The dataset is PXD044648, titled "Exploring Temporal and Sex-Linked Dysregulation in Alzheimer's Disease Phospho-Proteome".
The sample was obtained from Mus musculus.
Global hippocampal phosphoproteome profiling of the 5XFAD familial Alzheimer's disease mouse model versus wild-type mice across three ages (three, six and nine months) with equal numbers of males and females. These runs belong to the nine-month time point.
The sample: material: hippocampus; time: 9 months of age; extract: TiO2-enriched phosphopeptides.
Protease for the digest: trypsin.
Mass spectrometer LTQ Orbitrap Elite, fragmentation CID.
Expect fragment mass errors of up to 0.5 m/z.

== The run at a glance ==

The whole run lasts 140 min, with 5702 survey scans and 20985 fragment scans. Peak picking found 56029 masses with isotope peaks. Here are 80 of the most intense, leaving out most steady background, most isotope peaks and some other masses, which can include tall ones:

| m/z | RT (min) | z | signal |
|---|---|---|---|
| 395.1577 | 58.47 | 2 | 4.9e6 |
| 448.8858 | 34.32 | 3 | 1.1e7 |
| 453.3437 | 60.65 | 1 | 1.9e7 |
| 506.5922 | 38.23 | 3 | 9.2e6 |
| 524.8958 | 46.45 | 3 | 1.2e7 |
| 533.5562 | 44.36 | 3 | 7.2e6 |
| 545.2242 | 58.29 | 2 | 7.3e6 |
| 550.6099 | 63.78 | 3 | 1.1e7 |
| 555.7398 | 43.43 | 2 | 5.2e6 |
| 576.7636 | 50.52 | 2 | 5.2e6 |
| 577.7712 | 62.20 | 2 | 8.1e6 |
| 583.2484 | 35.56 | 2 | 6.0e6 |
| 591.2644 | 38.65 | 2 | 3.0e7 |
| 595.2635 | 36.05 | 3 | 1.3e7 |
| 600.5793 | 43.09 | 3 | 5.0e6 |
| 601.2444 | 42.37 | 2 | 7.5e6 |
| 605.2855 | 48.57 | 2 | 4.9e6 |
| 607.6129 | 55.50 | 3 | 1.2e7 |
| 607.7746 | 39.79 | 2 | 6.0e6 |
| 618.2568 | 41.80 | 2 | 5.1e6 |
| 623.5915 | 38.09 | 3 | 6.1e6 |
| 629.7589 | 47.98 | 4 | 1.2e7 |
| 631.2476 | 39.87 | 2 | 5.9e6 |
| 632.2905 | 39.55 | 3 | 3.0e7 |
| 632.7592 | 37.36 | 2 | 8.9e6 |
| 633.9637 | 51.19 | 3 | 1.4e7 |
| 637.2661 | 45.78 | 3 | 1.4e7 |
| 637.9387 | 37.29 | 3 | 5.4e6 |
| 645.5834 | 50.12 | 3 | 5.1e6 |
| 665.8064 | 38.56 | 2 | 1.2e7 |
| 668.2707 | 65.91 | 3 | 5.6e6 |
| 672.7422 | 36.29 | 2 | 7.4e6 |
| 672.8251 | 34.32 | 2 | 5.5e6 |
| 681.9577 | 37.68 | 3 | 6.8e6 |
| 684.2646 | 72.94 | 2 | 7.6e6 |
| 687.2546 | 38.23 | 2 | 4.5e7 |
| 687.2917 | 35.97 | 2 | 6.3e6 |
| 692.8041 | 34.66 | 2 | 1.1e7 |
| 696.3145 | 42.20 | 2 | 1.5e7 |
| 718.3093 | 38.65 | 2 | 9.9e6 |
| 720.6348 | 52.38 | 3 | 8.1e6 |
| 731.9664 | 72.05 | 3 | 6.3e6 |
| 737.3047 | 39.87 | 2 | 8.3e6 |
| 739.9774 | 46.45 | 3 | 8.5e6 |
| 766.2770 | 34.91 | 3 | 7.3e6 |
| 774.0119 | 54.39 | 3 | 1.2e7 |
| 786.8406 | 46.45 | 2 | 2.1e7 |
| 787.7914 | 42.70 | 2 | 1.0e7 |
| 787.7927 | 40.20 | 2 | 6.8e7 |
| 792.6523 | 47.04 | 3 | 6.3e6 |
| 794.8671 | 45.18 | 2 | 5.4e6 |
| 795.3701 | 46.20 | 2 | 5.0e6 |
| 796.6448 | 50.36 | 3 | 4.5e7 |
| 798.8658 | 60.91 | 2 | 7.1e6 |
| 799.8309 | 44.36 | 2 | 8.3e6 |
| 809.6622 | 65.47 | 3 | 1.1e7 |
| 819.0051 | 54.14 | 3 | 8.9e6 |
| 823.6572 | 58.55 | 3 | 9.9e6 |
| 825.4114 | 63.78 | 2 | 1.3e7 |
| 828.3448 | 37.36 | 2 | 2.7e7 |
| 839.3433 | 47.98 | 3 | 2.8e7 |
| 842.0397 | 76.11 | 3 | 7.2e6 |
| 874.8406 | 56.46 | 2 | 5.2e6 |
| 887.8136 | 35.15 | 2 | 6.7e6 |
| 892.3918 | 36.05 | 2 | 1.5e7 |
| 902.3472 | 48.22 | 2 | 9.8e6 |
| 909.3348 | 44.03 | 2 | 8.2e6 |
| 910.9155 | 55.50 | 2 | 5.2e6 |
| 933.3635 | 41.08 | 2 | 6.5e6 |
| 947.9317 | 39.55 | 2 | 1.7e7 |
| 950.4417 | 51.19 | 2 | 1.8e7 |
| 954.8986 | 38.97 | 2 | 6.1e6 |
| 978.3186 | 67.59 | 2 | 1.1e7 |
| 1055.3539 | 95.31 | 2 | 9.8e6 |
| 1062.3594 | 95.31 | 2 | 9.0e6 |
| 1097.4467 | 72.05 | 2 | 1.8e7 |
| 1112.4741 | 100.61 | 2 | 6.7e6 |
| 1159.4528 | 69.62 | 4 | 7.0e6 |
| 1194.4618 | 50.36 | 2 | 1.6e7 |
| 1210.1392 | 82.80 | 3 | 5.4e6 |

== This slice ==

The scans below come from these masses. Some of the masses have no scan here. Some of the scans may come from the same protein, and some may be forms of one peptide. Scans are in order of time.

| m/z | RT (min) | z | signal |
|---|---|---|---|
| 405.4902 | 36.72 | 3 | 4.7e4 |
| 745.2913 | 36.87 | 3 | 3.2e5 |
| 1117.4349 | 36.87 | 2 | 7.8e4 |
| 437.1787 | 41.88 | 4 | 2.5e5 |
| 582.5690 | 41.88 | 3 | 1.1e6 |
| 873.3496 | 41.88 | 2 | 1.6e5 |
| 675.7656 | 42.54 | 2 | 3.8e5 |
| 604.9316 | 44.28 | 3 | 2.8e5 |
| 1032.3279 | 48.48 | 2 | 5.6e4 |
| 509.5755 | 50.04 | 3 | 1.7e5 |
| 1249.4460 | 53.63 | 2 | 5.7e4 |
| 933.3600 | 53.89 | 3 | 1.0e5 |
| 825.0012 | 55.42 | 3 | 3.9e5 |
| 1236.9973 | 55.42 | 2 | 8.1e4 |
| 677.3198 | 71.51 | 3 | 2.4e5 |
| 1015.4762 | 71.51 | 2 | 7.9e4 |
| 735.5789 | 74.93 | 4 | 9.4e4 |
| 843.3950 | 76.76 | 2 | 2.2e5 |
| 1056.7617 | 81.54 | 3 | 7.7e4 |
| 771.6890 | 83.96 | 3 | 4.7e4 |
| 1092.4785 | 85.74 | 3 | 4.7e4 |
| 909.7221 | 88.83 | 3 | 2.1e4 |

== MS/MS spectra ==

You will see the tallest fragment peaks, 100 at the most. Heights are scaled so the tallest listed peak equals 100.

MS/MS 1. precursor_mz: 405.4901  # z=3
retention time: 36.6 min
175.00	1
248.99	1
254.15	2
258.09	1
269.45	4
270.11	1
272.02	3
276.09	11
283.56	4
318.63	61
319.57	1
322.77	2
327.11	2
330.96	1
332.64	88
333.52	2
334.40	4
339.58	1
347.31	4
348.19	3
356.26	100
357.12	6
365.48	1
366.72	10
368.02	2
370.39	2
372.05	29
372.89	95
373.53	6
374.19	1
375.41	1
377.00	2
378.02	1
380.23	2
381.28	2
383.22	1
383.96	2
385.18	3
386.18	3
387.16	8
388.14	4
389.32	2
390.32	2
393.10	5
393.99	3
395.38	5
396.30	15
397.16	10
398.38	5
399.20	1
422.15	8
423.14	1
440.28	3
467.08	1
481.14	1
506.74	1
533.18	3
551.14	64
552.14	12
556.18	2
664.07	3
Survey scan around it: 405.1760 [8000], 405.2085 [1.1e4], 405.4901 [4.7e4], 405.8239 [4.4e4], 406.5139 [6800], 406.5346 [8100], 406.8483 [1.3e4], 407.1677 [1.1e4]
Assigned peaks: 422.15 = y3, 551.14 = y4, 276.09 = y4²⁺, 664.07 = b5, 332.64 = b5²⁺, 372.89 = parent-H3PO4³⁺, 423.14 = y3 13C, 552.14 = y4 13C
Peptide call: HYS[Phospho]PVEC[Carbamidomethyl]DK, 85%; or HY[Phospho]SPVEC[Carbamidomethyl]DK, 5%
Positional isomers that this scan does not fully resolve.
From: Disks large homolog 2 (Dlg2, Q91XM9)

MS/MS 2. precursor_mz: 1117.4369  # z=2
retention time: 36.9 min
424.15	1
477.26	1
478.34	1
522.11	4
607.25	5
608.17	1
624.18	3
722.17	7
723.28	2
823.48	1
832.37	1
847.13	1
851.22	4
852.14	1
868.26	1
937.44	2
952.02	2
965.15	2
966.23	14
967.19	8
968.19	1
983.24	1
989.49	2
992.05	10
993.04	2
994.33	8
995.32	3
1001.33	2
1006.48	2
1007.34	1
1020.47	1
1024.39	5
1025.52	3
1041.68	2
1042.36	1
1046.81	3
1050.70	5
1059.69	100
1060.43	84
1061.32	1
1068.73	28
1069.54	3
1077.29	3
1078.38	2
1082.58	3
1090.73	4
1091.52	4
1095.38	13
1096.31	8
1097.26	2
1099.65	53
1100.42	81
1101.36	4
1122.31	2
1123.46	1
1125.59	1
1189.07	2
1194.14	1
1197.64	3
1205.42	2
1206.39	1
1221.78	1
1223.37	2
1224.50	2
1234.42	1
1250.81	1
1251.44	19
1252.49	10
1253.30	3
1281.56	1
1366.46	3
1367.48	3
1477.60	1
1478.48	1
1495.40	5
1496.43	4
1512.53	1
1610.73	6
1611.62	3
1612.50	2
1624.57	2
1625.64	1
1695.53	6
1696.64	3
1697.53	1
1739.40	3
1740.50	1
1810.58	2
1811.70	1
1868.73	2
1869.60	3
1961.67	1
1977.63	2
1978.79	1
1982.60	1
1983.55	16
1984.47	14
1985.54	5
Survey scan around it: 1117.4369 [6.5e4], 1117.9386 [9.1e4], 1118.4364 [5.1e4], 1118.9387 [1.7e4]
Assigned peaks: 607.25 = y5, 937.44 = y8, 994.33 = y9, 1095.38 = y10, 1251.44 = y12, 1695.53 = y16, 1512.53 = b14, 1077.29 = y10-H2O, 522.11 = b4-NH3, 851.22 = b7-NH3, 965.15 = b8-H2O, 966.23 = b8-NH3, 1122.31 = b10-NH3, 1868.73 = b17-NH3, 1983.55 = b18-NH3, 992.05 = b18-H2O²⁺, 1068.73 = parent-H3PO4²⁺, 608.17 = y5 13C, 852.14 = b7-NH3 13C, 967.19 = b8-NH3 13C, 1096.31 = y10 13C, 1123.46 = b10-NH3 13C, 1252.49 = y12 13C, 1696.64 = y16 13C, 1984.47 = b18-NH3 13C
Peptide call: QKS[Phospho]DAEEDGVTGSQDEEDSK, 99%
From: Calnexin (Canx, P35564)

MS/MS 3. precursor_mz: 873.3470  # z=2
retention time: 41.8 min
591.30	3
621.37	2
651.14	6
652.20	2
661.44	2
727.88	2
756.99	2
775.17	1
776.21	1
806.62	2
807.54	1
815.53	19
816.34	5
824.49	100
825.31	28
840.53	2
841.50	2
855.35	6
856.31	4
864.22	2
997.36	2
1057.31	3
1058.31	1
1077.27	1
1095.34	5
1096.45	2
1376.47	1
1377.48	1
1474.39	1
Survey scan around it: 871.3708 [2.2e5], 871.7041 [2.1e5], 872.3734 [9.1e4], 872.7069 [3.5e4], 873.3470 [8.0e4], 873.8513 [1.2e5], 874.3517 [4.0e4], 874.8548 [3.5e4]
Assigned peaks: 1095.34 = y9, 651.14 = b5, 1057.31 = b9, 591.30 = y5-H3PO4, 997.36 = y9-H3PO4, 1376.47 = b12-H3PO4, 824.49 = parent-H3PO4²⁺, 652.20 = b5 13C, 1058.31 = b9 13C, 1096.45 = y9 13C, 1377.48 = b12-H3PO4 13C
Peptide call: YQDEDGPHDHS[Phospho]LPR, 90%
From: Disks large homolog 2 (Dlg2, Q91XM9)

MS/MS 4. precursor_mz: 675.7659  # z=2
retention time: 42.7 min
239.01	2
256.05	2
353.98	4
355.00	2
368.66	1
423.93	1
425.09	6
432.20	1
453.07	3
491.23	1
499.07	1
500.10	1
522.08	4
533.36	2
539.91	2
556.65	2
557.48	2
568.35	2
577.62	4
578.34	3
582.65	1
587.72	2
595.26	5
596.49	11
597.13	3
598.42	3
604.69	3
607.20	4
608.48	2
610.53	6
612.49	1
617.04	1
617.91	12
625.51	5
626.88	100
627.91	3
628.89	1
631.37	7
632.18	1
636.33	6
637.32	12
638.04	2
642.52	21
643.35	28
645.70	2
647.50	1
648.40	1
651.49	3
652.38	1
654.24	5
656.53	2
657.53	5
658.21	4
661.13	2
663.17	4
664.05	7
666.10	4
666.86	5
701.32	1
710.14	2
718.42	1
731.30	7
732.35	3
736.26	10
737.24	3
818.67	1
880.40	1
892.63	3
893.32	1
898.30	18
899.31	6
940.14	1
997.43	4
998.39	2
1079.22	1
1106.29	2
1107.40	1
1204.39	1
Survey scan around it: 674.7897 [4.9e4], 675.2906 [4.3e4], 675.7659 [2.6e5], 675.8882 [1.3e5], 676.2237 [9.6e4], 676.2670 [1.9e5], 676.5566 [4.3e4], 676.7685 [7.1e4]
Assigned peaks: 731.30 = y7, 898.30 = y8, 997.43 = y9, 353.98 = b3, 453.07 = b4, 256.05 = b3-H3PO4, 355.00 = b4-H3PO4, 522.08 = b5-H3PO4, 1106.29 = b11-H3PO4, 425.09 = a4, 626.88 = parent-H3PO4²⁺, 666.86 = parent-H2O²⁺, 732.35 = y7 13C, 998.39 = y9 13C, 1107.40 = b11-H3PO4 13C
Peptide call: S[Phospho]ADVS[Phospho]PTTEGVK, 98%
From: Tripartite motif-containing protein 2 (Trim2, Q9ESN6)

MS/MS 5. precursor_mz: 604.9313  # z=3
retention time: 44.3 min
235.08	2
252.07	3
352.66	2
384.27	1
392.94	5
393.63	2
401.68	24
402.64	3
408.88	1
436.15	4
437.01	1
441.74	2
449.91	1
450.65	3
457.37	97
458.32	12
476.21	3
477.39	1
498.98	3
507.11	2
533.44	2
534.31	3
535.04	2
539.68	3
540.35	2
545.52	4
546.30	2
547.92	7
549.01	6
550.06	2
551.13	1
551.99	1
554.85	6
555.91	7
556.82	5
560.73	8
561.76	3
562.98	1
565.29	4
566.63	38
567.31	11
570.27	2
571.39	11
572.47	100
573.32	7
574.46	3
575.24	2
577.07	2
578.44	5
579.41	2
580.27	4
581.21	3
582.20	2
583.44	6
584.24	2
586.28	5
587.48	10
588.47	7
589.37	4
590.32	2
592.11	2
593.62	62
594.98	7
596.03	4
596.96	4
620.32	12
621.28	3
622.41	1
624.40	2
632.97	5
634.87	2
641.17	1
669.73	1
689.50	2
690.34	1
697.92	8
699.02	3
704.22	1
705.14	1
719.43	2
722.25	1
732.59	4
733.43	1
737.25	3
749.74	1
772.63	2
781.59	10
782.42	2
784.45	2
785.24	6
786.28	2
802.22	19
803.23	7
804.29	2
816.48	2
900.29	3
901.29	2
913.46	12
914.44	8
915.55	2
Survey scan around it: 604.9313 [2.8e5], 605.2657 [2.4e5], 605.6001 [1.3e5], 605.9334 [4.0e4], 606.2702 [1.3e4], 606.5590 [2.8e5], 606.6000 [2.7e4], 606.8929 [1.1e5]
Assigned peaks: 436.15 = y4, 620.32 = y6, 719.43 = y7, 913.46 = y9, 457.37 = y9²⁺, 781.59 = y14²⁺, 567.31 = y15³⁺, 252.07 = b2, 476.21 = b4, 900.29 = b7, 802.22 = b7-H3PO4, 401.68 = b7-H3PO4²⁺, 572.47 = parent-H3PO4³⁺, 437.01 = y4 13C, 477.39 = b4 13C, 621.28 = y6 13C, 803.23 = b7-H3PO4 13C, 901.29 = b7 13C, 914.44 = y9 13C
Peptide call: NHS[Phospho]GS[Phospho]RTPPVALSSSR, 75%; or NHS[Phospho]GSRT[Phospho]PPVALSSSR, 25%
Positional isomers that this scan does not fully resolve.
From: Serine/arginine repetitive matrix protein 2 (Srrm2, Q8BTI8)

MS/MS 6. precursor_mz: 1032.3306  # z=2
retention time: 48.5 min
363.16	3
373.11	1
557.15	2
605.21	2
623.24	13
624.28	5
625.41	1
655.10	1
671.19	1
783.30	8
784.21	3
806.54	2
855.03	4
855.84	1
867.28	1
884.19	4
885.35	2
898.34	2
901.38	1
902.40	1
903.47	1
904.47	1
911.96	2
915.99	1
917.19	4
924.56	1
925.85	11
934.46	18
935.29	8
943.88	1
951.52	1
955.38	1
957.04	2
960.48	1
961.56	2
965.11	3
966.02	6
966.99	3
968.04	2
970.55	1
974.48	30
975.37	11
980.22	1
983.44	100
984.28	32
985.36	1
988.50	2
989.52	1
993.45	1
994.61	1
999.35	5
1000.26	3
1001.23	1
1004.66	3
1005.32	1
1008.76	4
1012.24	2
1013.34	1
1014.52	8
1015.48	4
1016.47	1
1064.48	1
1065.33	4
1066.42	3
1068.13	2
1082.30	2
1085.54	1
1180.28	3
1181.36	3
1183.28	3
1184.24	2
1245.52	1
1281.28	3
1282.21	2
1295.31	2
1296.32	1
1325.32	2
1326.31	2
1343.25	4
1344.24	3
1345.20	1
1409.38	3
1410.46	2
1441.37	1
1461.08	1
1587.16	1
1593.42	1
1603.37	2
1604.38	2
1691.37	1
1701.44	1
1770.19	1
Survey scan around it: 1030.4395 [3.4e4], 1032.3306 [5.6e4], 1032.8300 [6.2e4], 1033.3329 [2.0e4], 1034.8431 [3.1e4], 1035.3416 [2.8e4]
Assigned peaks: 363.16 = y3, 623.24 = y5, 783.30 = y6, 898.34 = y7, 1065.33 = y8, 1180.28 = y9, 1295.31 = y10, 1409.38 = y11, 884.19 = b8, 999.35 = b9, 1281.28 = b11, 605.21 = y5-H2O, 557.15 = b6-H3PO4, 671.19 = b7-H3PO4, 901.38 = b9-H3PO4, 1183.28 = b11-H3PO4, 1343.25 = b12-H3PO4, 983.44 = parent-H3PO4²⁺, 624.28 = y5 13C, 784.21 = y6 13C, 885.35 = b8 13C, 1000.26 = b9 13C, 1066.42 = y8 13C, 1184.24 = b11-H3PO4 13C, 1282.21 = b11 13C, 1296.32 = y10 13C, 1344.24 = b12-H3PO4 13C, 1410.46 = y11 13C
Peptide call: GSLDS[Phospho]DNDDS[Phospho]DC[Carbamidomethyl]PYSEK, 98%
From: Electrogenic sodium bicarbonate cotransporter 1 (Slc4a4, O88343)

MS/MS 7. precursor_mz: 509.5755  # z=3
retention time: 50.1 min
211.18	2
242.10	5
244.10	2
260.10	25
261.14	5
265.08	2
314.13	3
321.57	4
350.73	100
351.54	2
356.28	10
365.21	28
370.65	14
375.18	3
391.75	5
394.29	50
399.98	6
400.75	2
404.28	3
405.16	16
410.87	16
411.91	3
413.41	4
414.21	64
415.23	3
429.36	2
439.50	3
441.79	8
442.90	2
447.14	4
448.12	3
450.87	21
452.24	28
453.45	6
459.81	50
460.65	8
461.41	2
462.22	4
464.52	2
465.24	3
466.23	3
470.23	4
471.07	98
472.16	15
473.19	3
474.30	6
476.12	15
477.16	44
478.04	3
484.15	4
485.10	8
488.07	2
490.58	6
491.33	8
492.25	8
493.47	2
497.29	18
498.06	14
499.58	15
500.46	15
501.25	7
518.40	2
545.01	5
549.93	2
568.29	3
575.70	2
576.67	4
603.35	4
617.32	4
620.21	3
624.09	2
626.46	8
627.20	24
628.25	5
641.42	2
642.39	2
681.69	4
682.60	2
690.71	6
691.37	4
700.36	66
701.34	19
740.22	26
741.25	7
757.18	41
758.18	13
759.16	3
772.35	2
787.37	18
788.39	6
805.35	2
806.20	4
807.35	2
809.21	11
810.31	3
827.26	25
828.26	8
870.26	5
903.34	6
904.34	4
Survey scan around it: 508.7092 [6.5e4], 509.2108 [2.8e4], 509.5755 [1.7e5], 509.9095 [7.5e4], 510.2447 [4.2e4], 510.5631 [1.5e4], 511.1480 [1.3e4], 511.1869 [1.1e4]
Assigned peaks: 375.18 = y3, 474.30 = y4, 603.35 = y5, 700.36 = y6, 350.73 = y6²⁺, 787.37 = y7, 394.29 = y7²⁺, 450.87 = y8²⁺, 244.10 = b2, 627.20 = b5, 740.22 = b6, 370.65 = b6²⁺, 827.26 = b7, 414.21 = b7²⁺, 441.79 = y8-H2O²⁺, 265.08 = b5-H3PO4²⁺, 321.57 = b6-H3PO4²⁺, 365.21 = b7-H3PO4²⁺, 405.16 = b7-H2O²⁺, 477.16 = parent-H3PO4³⁺, 628.25 = b5 13C, 701.34 = y6 13C, 741.25 = b6 13C, 788.39 = y7 13C, 828.26 = b7 13C
Peptide call: RSSS[Phospho]ELSPEVVEK, 40%; or RS[Phospho]SSELSPEVVEK, 30%; or RSS[Phospho]SELSPEVVEK, 30%
Positional isomers that this scan does not fully resolve.
From: Serine/arginine repetitive matrix protein 2 (Srrm2, Q8BTI8)

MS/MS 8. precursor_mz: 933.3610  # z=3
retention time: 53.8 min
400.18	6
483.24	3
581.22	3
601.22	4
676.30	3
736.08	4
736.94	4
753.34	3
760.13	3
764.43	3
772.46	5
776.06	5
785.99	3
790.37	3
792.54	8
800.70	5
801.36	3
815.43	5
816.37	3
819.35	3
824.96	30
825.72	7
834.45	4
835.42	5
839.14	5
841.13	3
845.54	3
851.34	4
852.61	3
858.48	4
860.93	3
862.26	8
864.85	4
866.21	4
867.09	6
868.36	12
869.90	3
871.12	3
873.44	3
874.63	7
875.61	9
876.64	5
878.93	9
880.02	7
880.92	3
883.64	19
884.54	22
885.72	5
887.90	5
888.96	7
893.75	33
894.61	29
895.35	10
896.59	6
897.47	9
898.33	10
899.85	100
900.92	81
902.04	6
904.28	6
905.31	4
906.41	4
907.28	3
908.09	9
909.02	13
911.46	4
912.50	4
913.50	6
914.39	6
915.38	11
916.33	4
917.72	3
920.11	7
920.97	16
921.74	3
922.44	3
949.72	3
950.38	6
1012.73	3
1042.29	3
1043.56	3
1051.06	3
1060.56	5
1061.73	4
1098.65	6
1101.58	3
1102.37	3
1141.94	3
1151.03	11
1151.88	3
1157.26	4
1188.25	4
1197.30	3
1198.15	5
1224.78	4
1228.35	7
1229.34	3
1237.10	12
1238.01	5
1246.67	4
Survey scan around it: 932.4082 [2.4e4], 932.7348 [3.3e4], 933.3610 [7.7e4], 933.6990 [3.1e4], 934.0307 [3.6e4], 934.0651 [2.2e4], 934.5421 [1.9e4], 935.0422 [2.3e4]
Assigned peaks: 400.18 = y3, 581.22 = y4, 753.34 = y6, 913.50 = y7, 1237.10 = y21²⁺, 824.96 = y21³⁺, 676.30 = b6, 878.93 = b16²⁺, 483.24 = y4-H3PO4, 815.43 = y7-H3PO4, 895.35 = y7-H2O, 772.46 = b15-H3PO4²⁺, 1060.56 = b20-H3PO4²⁺, 1151.03 = b21-H3PO4²⁺, 816.37 = y7-H3PO4 13C
Peptide call: SGT[Phospho]PPRPGS[Phospho]VTNMQADEC[Carbamidomethyl]TAT[Phospho]PQR, 30%; or SGT[Phospho]PPRPGSVT[Phospho]NMQADEC[Carbamidomethyl]TAT[Phospho]PQR, 25%; or S[Phospho]GTPPRPGS[Phospho]VTNMQADEC[Carbamidomethyl]TAT[Phospho]PQR, 15%; or S[Phospho]GTPPRPGSVT[Phospho]NMQADEC[Carbamidomethyl]TAT[Phospho]PQR, 15%
Positional isomers that this scan does not fully resolve.
From: Serine/arginine repetitive matrix protein 2 (Srrm2, Q8BTI8)

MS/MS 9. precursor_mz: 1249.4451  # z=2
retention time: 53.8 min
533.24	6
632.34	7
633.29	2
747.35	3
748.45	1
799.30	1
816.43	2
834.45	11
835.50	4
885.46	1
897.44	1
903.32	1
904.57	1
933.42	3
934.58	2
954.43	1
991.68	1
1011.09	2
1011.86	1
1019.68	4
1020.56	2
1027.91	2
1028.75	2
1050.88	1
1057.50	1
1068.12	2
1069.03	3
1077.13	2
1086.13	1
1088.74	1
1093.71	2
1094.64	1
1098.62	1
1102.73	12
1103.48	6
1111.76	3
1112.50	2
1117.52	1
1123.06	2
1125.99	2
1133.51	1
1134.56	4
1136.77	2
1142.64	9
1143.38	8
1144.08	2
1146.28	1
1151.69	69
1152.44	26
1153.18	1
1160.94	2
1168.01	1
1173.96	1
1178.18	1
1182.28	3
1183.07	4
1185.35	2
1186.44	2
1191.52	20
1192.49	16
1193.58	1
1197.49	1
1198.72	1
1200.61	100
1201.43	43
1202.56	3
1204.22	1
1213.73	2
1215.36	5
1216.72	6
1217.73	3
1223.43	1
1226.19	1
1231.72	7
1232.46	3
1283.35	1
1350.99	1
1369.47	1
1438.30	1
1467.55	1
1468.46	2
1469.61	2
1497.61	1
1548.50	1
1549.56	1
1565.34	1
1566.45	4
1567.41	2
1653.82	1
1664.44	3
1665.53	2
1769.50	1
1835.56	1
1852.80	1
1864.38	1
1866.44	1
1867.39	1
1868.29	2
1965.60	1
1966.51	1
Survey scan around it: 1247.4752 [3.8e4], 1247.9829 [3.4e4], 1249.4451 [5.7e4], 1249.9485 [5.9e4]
Assigned peaks: 533.24 = y5, 632.34 = y6, 747.35 = y7, 834.45 = y8, 933.42 = y9, 1215.36 = y11, 1664.44 = b14, 1117.52 = y11-H3PO4, 1232.46 = y12-H3PO4, 1077.13 = y20-H3PO4²⁺, 903.32 = b9-H3PO4, 1185.35 = b11-H3PO4, 1566.45 = b14-H3PO4, 1200.61 = parent-H3PO4²⁺, 633.29 = y6 13C, 748.45 = y7 13C, 835.50 = y8 13C, 934.58 = y9 13C, 1567.41 = b14-H3PO4 13C, 1665.53 = b14 13C
Peptide call: SC[Carbamidomethyl]DNAS[Phospho]AKSS[Phospho]DS[Phospho]DVSDVSAISR, 65%; or SC[Carbamidomethyl]DNAS[Phospho]AKS[Phospho]SDS[Phospho]DVSDVSAISR, 15%; or SC[Carbamidomethyl]DNASAKS[Phospho]S[Phospho]DS[Phospho]DVSDVSAISR, 5%; or S[Phospho]C[Carbamidomethyl]DNASAKSS[Phospho]DS[Phospho]DVSDVSAISR, 5%
Positional isomers that this scan does not fully resolve.
From: Regulating synaptic membrane exocytosis protein 1 (Rims1, Q99NE5)

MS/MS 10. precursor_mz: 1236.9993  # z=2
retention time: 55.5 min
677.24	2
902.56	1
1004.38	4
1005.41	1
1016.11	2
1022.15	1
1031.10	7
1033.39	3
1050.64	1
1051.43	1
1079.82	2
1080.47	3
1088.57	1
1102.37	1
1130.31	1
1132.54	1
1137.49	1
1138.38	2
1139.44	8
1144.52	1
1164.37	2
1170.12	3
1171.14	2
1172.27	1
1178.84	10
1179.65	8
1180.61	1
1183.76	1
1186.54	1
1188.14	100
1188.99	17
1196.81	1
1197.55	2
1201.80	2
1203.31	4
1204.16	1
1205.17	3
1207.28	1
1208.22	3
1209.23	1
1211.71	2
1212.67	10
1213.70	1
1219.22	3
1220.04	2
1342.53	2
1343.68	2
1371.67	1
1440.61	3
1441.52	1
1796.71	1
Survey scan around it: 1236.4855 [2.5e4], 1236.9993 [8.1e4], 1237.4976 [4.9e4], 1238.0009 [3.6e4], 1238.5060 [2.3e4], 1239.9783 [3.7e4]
Assigned peaks: 1016.11 = y18²⁺, 1079.82 = y20²⁺, 1201.80 = y22²⁺, 1033.39 = b10, 1004.38 = y10-H3PO4, 1132.54 = y11-H3PO4, 1212.67 = y11-H2O, 1342.53 = y13-H3PO4, 1031.10 = y20-H3PO4²⁺, 1188.14 = parent-H3PO4²⁺, 1213.70 = y11-H2O 13C, 1343.68 = y13-H3PO4 13C
Peptide call: AQDGAAMEMQPLKS[Phospho]EEGGDGDEK, 99%
From: Plasma membrane calcium-transporting ATPase 1 (Atp2b1, G5E829)

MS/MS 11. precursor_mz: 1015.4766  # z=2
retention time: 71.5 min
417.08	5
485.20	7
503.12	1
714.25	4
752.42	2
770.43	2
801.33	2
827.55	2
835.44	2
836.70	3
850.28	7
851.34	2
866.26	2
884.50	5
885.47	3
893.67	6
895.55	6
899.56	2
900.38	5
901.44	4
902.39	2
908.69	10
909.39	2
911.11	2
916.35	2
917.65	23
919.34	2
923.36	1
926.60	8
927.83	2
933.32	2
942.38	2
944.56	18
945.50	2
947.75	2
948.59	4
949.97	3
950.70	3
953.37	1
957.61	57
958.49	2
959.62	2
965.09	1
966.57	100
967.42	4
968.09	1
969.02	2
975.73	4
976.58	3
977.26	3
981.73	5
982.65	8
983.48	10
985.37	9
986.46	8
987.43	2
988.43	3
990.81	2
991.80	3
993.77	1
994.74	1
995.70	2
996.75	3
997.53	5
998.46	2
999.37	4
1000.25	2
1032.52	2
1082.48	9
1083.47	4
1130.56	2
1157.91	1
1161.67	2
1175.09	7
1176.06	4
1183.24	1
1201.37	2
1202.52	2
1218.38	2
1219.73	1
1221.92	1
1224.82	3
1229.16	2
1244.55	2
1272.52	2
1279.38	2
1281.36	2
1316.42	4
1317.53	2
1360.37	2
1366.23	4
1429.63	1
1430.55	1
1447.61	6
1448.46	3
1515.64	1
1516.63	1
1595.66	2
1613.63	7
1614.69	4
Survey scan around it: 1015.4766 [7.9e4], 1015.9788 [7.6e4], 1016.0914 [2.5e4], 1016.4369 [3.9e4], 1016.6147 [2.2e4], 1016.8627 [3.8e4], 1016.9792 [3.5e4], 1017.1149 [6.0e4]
Assigned peaks: 485.20 = y5, 850.28 = y8, 1316.42 = y12, 1613.63 = y15, 949.97 = y17²⁺, 417.08 = b3, 714.25 = b6, 900.38 = b8, 752.42 = y8-H3PO4, 919.34 = y9-H3PO4, 999.37 = y9-H2O, 1515.64 = y15-H3PO4, 1595.66 = y15-H2O, 1082.48 = b10-H3PO4, 1447.61 = b13-H3PO4, 985.37 = a9, 966.57 = parent-H3PO4²⁺, 851.34 = y8 13C, 1083.47 = b10-H3PO4 13C, 1317.53 = y12 13C, 1448.46 = b13-H3PO4 13C
Peptide call: MERPSISVIS[Phospho]PTS[Phospho]PGALK, 85%; or MERPSISVIS[Phospho]PT[Phospho]SPGALK, 10%
Positional isomers that this scan does not fully resolve.
From: Regulating synaptic membrane exocytosis protein 1 (Rims1, Q99NE5)

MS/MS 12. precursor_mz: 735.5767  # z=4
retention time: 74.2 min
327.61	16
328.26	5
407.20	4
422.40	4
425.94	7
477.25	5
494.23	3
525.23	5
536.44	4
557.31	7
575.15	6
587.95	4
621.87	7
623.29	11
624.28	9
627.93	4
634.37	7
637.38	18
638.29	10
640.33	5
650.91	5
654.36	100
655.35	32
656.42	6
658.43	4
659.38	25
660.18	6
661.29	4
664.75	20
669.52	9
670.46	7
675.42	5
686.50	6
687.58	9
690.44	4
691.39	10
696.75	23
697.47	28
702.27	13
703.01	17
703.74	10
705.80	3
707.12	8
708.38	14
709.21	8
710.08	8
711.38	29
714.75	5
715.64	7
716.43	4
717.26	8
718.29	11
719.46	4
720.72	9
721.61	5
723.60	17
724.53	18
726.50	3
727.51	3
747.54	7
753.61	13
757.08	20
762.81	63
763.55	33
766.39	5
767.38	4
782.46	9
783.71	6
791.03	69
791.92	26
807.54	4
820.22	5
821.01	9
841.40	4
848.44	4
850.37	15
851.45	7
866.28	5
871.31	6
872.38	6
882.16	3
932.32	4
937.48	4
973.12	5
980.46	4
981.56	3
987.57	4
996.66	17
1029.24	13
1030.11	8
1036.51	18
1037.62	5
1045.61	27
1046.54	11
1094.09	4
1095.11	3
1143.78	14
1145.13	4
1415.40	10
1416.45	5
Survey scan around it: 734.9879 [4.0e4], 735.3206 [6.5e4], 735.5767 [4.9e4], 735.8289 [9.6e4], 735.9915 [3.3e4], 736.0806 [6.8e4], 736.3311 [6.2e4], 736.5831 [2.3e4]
Assigned peaks: 557.31 = y5, 654.36 = y6, 753.61 = y7, 850.37 = y8, 762.81 = y14²⁺, 575.15 = b4, 866.28 = b7, 1415.40 = b12, 757.08 = b13²⁺, 1045.61 = b18²⁺, 1143.78 = b20²⁺, 637.38 = y6-NH3, 477.25 = b4-H3PO4, 996.66 = b18-H3PO4²⁺, 1036.51 = b18-H2O²⁺, 711.38 = parent-H3PO4⁴⁺, 638.29 = y6-NH3 13C, 655.35 = y6 13C, 851.45 = y8 13C, 1416.45 = b12 13C
Peptide call: TYET[Phospho]PPPS[Phospho]PGLDPTFSNQPVPPDAVR, 65%; or T[Phospho]YETPPPS[Phospho]PGLDPTFSNQPVPPDAVR, 15%; or TY[Phospho]ETPPPS[Phospho]PGLDPTFSNQPVPPDAVR, 5%
Positional isomers that this scan does not fully resolve.
From: MAGUK p55 subfamily member 2 (Mpp2, Q9WV34)

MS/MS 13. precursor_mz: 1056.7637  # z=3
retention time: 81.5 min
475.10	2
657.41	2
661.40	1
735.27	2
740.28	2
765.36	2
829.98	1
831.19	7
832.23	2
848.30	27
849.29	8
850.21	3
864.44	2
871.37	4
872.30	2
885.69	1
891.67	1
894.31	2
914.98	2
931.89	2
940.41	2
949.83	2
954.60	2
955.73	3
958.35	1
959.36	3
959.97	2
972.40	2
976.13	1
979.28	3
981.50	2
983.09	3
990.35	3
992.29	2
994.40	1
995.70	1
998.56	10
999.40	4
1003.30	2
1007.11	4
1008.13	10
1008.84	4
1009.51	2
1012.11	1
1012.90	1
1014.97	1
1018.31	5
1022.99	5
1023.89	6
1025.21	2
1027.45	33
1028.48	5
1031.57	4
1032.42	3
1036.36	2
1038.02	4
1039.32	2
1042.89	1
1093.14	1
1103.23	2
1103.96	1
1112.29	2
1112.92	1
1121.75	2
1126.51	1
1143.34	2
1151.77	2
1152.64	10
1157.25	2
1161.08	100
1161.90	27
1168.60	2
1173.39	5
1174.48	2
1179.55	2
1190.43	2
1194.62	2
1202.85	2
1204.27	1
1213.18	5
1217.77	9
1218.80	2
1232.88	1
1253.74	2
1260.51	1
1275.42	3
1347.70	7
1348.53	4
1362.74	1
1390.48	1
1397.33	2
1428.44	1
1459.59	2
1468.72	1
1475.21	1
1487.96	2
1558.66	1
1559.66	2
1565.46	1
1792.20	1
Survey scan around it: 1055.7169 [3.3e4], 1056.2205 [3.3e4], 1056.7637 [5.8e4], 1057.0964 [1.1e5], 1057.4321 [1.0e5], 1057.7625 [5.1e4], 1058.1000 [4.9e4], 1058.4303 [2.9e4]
Assigned peaks: 979.28 = y8, 998.56 = y17²⁺, 1161.08 = y20²⁺, 1217.77 = y21²⁺, 1347.70 = y23²⁺, 848.30 = b7, 1173.39 = b10, 849.29 = b7 13C, 1174.48 = b10 13C
Peptide call: NC[Carbamidomethyl]EAPYIPEVSS[Phospho]PTDTSNFDVDDDC[Carbamidomethyl]LK, 80%; or NC[Carbamidomethyl]EAPYIPEVS[Phospho]SPTDTSNFDVDDDC[Carbamidomethyl]LK, 10%
Positional isomers that this scan does not fully resolve.
From: Serine/threonine-protein kinase MRCK alpha (Cdc42bpa, Q3UU96)

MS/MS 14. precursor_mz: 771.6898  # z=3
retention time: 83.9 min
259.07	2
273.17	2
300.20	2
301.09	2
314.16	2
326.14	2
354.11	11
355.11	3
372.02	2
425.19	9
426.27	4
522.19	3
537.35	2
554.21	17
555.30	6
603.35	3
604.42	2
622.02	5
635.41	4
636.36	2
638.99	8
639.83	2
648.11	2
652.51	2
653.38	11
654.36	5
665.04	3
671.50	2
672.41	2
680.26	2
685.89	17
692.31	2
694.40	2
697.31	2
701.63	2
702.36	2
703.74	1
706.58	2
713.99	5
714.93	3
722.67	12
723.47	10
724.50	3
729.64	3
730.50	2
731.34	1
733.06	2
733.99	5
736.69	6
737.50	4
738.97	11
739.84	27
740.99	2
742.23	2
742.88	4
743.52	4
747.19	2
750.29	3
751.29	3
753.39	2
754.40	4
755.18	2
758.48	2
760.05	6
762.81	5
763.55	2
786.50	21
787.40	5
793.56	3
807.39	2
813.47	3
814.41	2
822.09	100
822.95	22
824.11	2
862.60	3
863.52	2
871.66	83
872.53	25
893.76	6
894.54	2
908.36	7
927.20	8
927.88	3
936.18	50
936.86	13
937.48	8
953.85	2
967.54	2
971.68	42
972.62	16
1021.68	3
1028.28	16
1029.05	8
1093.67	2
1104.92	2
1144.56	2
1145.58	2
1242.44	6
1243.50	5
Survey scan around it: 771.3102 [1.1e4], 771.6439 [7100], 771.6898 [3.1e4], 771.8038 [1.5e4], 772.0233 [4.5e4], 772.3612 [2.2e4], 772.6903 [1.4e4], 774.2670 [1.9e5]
Assigned peaks: 665.04 = y11²⁺, 786.50 = y13²⁺, 822.09 = y14²⁺, 871.66 = y15²⁺, 936.18 = y16²⁺, 971.68 = y17²⁺, 1028.28 = y18²⁺, 685.89 = y18³⁺, 927.20 = y16-H2O²⁺, 354.11 = b3-H2O, 425.19 = b4-H2O, 554.21 = b5-H2O, 653.38 = b6-H2O or y18-H3PO4³⁺, 738.97 = parent-H3PO4³⁺, 355.11 = b3-H2O 13C, 426.27 = b4-H2O 13C, 555.30 = b5-H2O 13C
Peptide call: EEIAEVANEIESLGS[Phospho]TEERK, 40%; or EEIAEVANEIES[Phospho]LGSTEERK, 40%; or EEIAEVANEIESLGST[Phospho]EERK, 10%
Positional isomers that this scan does not fully resolve.
From: Cytohesin-1 (Cyth1, Q9QX11)

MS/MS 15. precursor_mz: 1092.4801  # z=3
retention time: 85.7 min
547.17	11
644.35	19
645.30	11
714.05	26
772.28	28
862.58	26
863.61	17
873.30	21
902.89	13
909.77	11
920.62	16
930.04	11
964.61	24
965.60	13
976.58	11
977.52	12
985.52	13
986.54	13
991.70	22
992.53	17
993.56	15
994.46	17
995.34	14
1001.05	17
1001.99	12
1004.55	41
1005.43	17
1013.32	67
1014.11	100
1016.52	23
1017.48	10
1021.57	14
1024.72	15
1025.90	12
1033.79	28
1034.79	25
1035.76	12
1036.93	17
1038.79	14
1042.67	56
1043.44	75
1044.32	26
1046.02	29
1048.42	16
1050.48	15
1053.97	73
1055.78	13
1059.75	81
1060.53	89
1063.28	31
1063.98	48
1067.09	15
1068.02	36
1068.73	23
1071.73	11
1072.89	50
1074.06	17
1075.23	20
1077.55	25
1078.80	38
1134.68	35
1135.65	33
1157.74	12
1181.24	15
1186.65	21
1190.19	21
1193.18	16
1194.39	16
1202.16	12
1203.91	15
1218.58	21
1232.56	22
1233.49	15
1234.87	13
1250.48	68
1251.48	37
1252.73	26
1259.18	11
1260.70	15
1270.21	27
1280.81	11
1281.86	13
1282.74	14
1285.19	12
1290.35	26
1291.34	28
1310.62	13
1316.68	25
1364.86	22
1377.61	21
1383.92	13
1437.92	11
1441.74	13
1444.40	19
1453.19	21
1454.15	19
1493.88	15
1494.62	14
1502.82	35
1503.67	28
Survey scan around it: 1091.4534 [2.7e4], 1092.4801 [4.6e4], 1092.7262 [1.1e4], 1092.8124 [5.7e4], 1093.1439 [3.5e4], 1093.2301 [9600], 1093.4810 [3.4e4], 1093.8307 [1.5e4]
Assigned peaks: 644.35 = y6, 772.28 = y8, 873.30 = y9, 1013.32 = y20²⁺, 1077.55 = y21²⁺, 1190.19 = y23²⁺, 1218.58 = y24²⁺, 1437.92 = y28²⁺, 994.46 = b10, 1250.48 = b12, 1202.16 = b23²⁺, 1252.73 = b24²⁺, 1316.68 = b26²⁺, 1453.19 = b29²⁺, 1502.82 = b30²⁺, 1067.09 = b21-H3PO4²⁺, 1059.75 = parent-H3PO4³⁺, 1251.48 = b12 13C
Peptide call: SGAWFFGSGPQQPSQDGTLS[Phospho]DTATGAGSEVPR, 35%; or SGAWFFGSGPQQPS[Phospho]QDGTLSDTATGAGSEVPR, 25%; or SGAWFFGSGPQQPSQDGT[Phospho]LSDTATGAGSEVPR, 20%; or SGAWFFGSGPQQPSQDGTLSDT[Phospho]ATGAGSEVPR, 5%
Positional isomers that this scan does not fully resolve.
From: Regulating synaptic membrane exocytosis protein 1 (Rims1, Q99NE5)

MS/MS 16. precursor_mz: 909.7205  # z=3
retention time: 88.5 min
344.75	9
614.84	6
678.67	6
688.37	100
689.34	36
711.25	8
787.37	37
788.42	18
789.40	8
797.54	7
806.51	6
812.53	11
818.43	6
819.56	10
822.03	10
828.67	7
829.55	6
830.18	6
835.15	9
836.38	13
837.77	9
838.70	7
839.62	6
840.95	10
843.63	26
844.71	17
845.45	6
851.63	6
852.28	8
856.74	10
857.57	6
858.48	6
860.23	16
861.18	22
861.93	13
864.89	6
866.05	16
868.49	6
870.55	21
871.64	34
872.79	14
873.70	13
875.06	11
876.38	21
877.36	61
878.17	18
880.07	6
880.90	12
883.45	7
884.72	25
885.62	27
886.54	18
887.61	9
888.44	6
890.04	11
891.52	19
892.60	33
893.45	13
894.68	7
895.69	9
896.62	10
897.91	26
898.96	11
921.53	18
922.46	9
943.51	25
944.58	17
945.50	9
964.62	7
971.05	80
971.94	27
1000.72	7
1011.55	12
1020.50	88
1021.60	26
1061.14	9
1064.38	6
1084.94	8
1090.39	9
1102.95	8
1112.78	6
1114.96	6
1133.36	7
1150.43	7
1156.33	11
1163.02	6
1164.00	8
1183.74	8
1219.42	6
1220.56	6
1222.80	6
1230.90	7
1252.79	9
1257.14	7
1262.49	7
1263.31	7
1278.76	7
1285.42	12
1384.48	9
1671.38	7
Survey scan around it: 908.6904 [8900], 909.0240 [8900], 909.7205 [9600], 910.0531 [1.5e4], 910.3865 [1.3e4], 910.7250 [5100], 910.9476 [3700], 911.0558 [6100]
Assigned peaks: 688.37 = y6, 344.75 = y6²⁺, 787.37 = y7, 886.54 = y8, 943.51 = y9, 614.84 = y12²⁺, 711.25 = b6, 1156.33 = b9, 1285.42 = b10, 1384.48 = b11, 1671.38 = b14, 836.38 = b14²⁺, 892.60 = b15²⁺, 921.53 = b16²⁺, 971.05 = b17²⁺, 1020.50 = b18²⁺, 860.23 = b7-H2O, 1011.55 = b18-H2O²⁺, 877.36 = parent-H3PO4³⁺, 689.34 = y6 13C, 788.42 = y7 13C, 887.61 = y8 13C, 944.58 = y9 13C
Peptide call: ISDS[Phospho]DIS[Phospho]DYEVDDGIGVVPPVGYR, 40%; or IS[Phospho]DSDIS[Phospho]DYEVDDGIGVVPPVGYR, 35%; or IS[Phospho]DS[Phospho]DISDYEVDDGIGVVPPVGYR, 15%
Positional isomers that this scan does not fully resolve.
From: Regulating synaptic membrane exocytosis protein 1 (Rims1, Q99NE5)

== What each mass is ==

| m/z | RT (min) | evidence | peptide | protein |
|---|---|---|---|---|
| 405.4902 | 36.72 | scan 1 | HYS[Phospho]PVEC[Carbamidomethyl]DK (site uncertain) | Dlg2 |
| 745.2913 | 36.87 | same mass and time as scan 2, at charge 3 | QKS[Phospho]DAEEDGVTGSQDEEDSK | Canx |
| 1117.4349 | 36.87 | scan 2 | QKS[Phospho]DAEEDGVTGSQDEEDSK | Canx |
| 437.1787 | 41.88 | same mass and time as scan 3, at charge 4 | YQDEDGPHDHS[Phospho]LPR | Dlg2 |
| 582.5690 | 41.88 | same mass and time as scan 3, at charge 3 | YQDEDGPHDHS[Phospho]LPR | Dlg2 |
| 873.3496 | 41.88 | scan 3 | YQDEDGPHDHS[Phospho]LPR | Dlg2 |
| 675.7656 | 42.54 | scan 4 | S[Phospho]ADVS[Phospho]PTTEGVK | Trim2 |
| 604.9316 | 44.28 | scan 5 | NHS[Phospho]GS[Phospho]RTPPVALSSSR (site uncertain) | Srrm2 |
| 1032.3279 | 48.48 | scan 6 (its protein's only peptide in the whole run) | GSLDS[Phospho]DNDDS[Phospho]DC[Carbamidomethyl]PYSEK | Slc4a4 (rests on one peptide) |
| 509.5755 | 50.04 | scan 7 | RSSS[Phospho]ELSPEVVEK (site uncertain) | Srrm2 |
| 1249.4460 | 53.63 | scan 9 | SC[Carbamidomethyl]DNAS[Phospho]AKSS[Phospho]DS[Phospho]DVSDVSAISR (site uncertain) | Rims1 |
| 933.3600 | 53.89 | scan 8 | SGT[Phospho]PPRPGS[Phospho]VTNMQADEC[Carbamidomethyl]TAT[Phospho]PQR (site uncertain) | Srrm2 |
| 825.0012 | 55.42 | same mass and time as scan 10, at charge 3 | AQDGAAMEMQPLKS[Phospho]EEGGDGDEK | Atp2b1 |
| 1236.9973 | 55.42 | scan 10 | AQDGAAMEMQPLKS[Phospho]EEGGDGDEK | Atp2b1 |
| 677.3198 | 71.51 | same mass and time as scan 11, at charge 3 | MERPSISVIS[Phospho]PTS[Phospho]PGALK (site uncertain) | Rims1 |
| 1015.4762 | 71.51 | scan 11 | MERPSISVIS[Phospho]PTS[Phospho]PGALK (site uncertain) | Rims1 |
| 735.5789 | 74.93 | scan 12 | TYET[Phospho]PPPS[Phospho]PGLDPTFSNQPVPPDAVR (site uncertain) | Mpp2 |
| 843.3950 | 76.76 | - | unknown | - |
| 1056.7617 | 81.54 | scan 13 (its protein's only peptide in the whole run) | NC[Carbamidomethyl]EAPYIPEVSS[Phospho]PTDTSNFDVDDDC[Carbamidomethyl]LK (site uncertain) | Cdc42bpa (rests on one peptide) |
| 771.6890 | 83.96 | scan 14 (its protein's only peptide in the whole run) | EEIAEVANEIESLGS[Phospho]TEERK (site uncertain) | Cyth1 (rests on one peptide) |
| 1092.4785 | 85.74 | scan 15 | SGAWFFGSGPQQPSQDGTLS[Phospho]DTATGAGSEVPR (site uncertain) | Rims1 |
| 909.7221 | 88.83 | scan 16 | ISDS[Phospho]DIS[Phospho]DYEVDDGIGVVPPVGYR (site uncertain) | Rims1 |

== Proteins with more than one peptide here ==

- Scans 1 and 3: 2 peptides of Disks large homolog 2 (Dlg2, Q91XM9). These scans cover residues 18-31 and 363-371 of its 852 residues.
- Scans 5, 7 and 8: 3 peptides of Serine/arginine repetitive matrix protein 2 (Srrm2, Q8BTI8). These scans cover residues 821-844, 1337-1349 and 2050-2065 of its 2703 residues.
- Scans 9, 11, 15 and 16: 4 peptides of Regulating synaptic membrane exocytosis protein 1 (Rims1, Q99NE5). These scans cover residues 198-229, 554-571, 739-762 and 1102-1123 of its 1463 residues.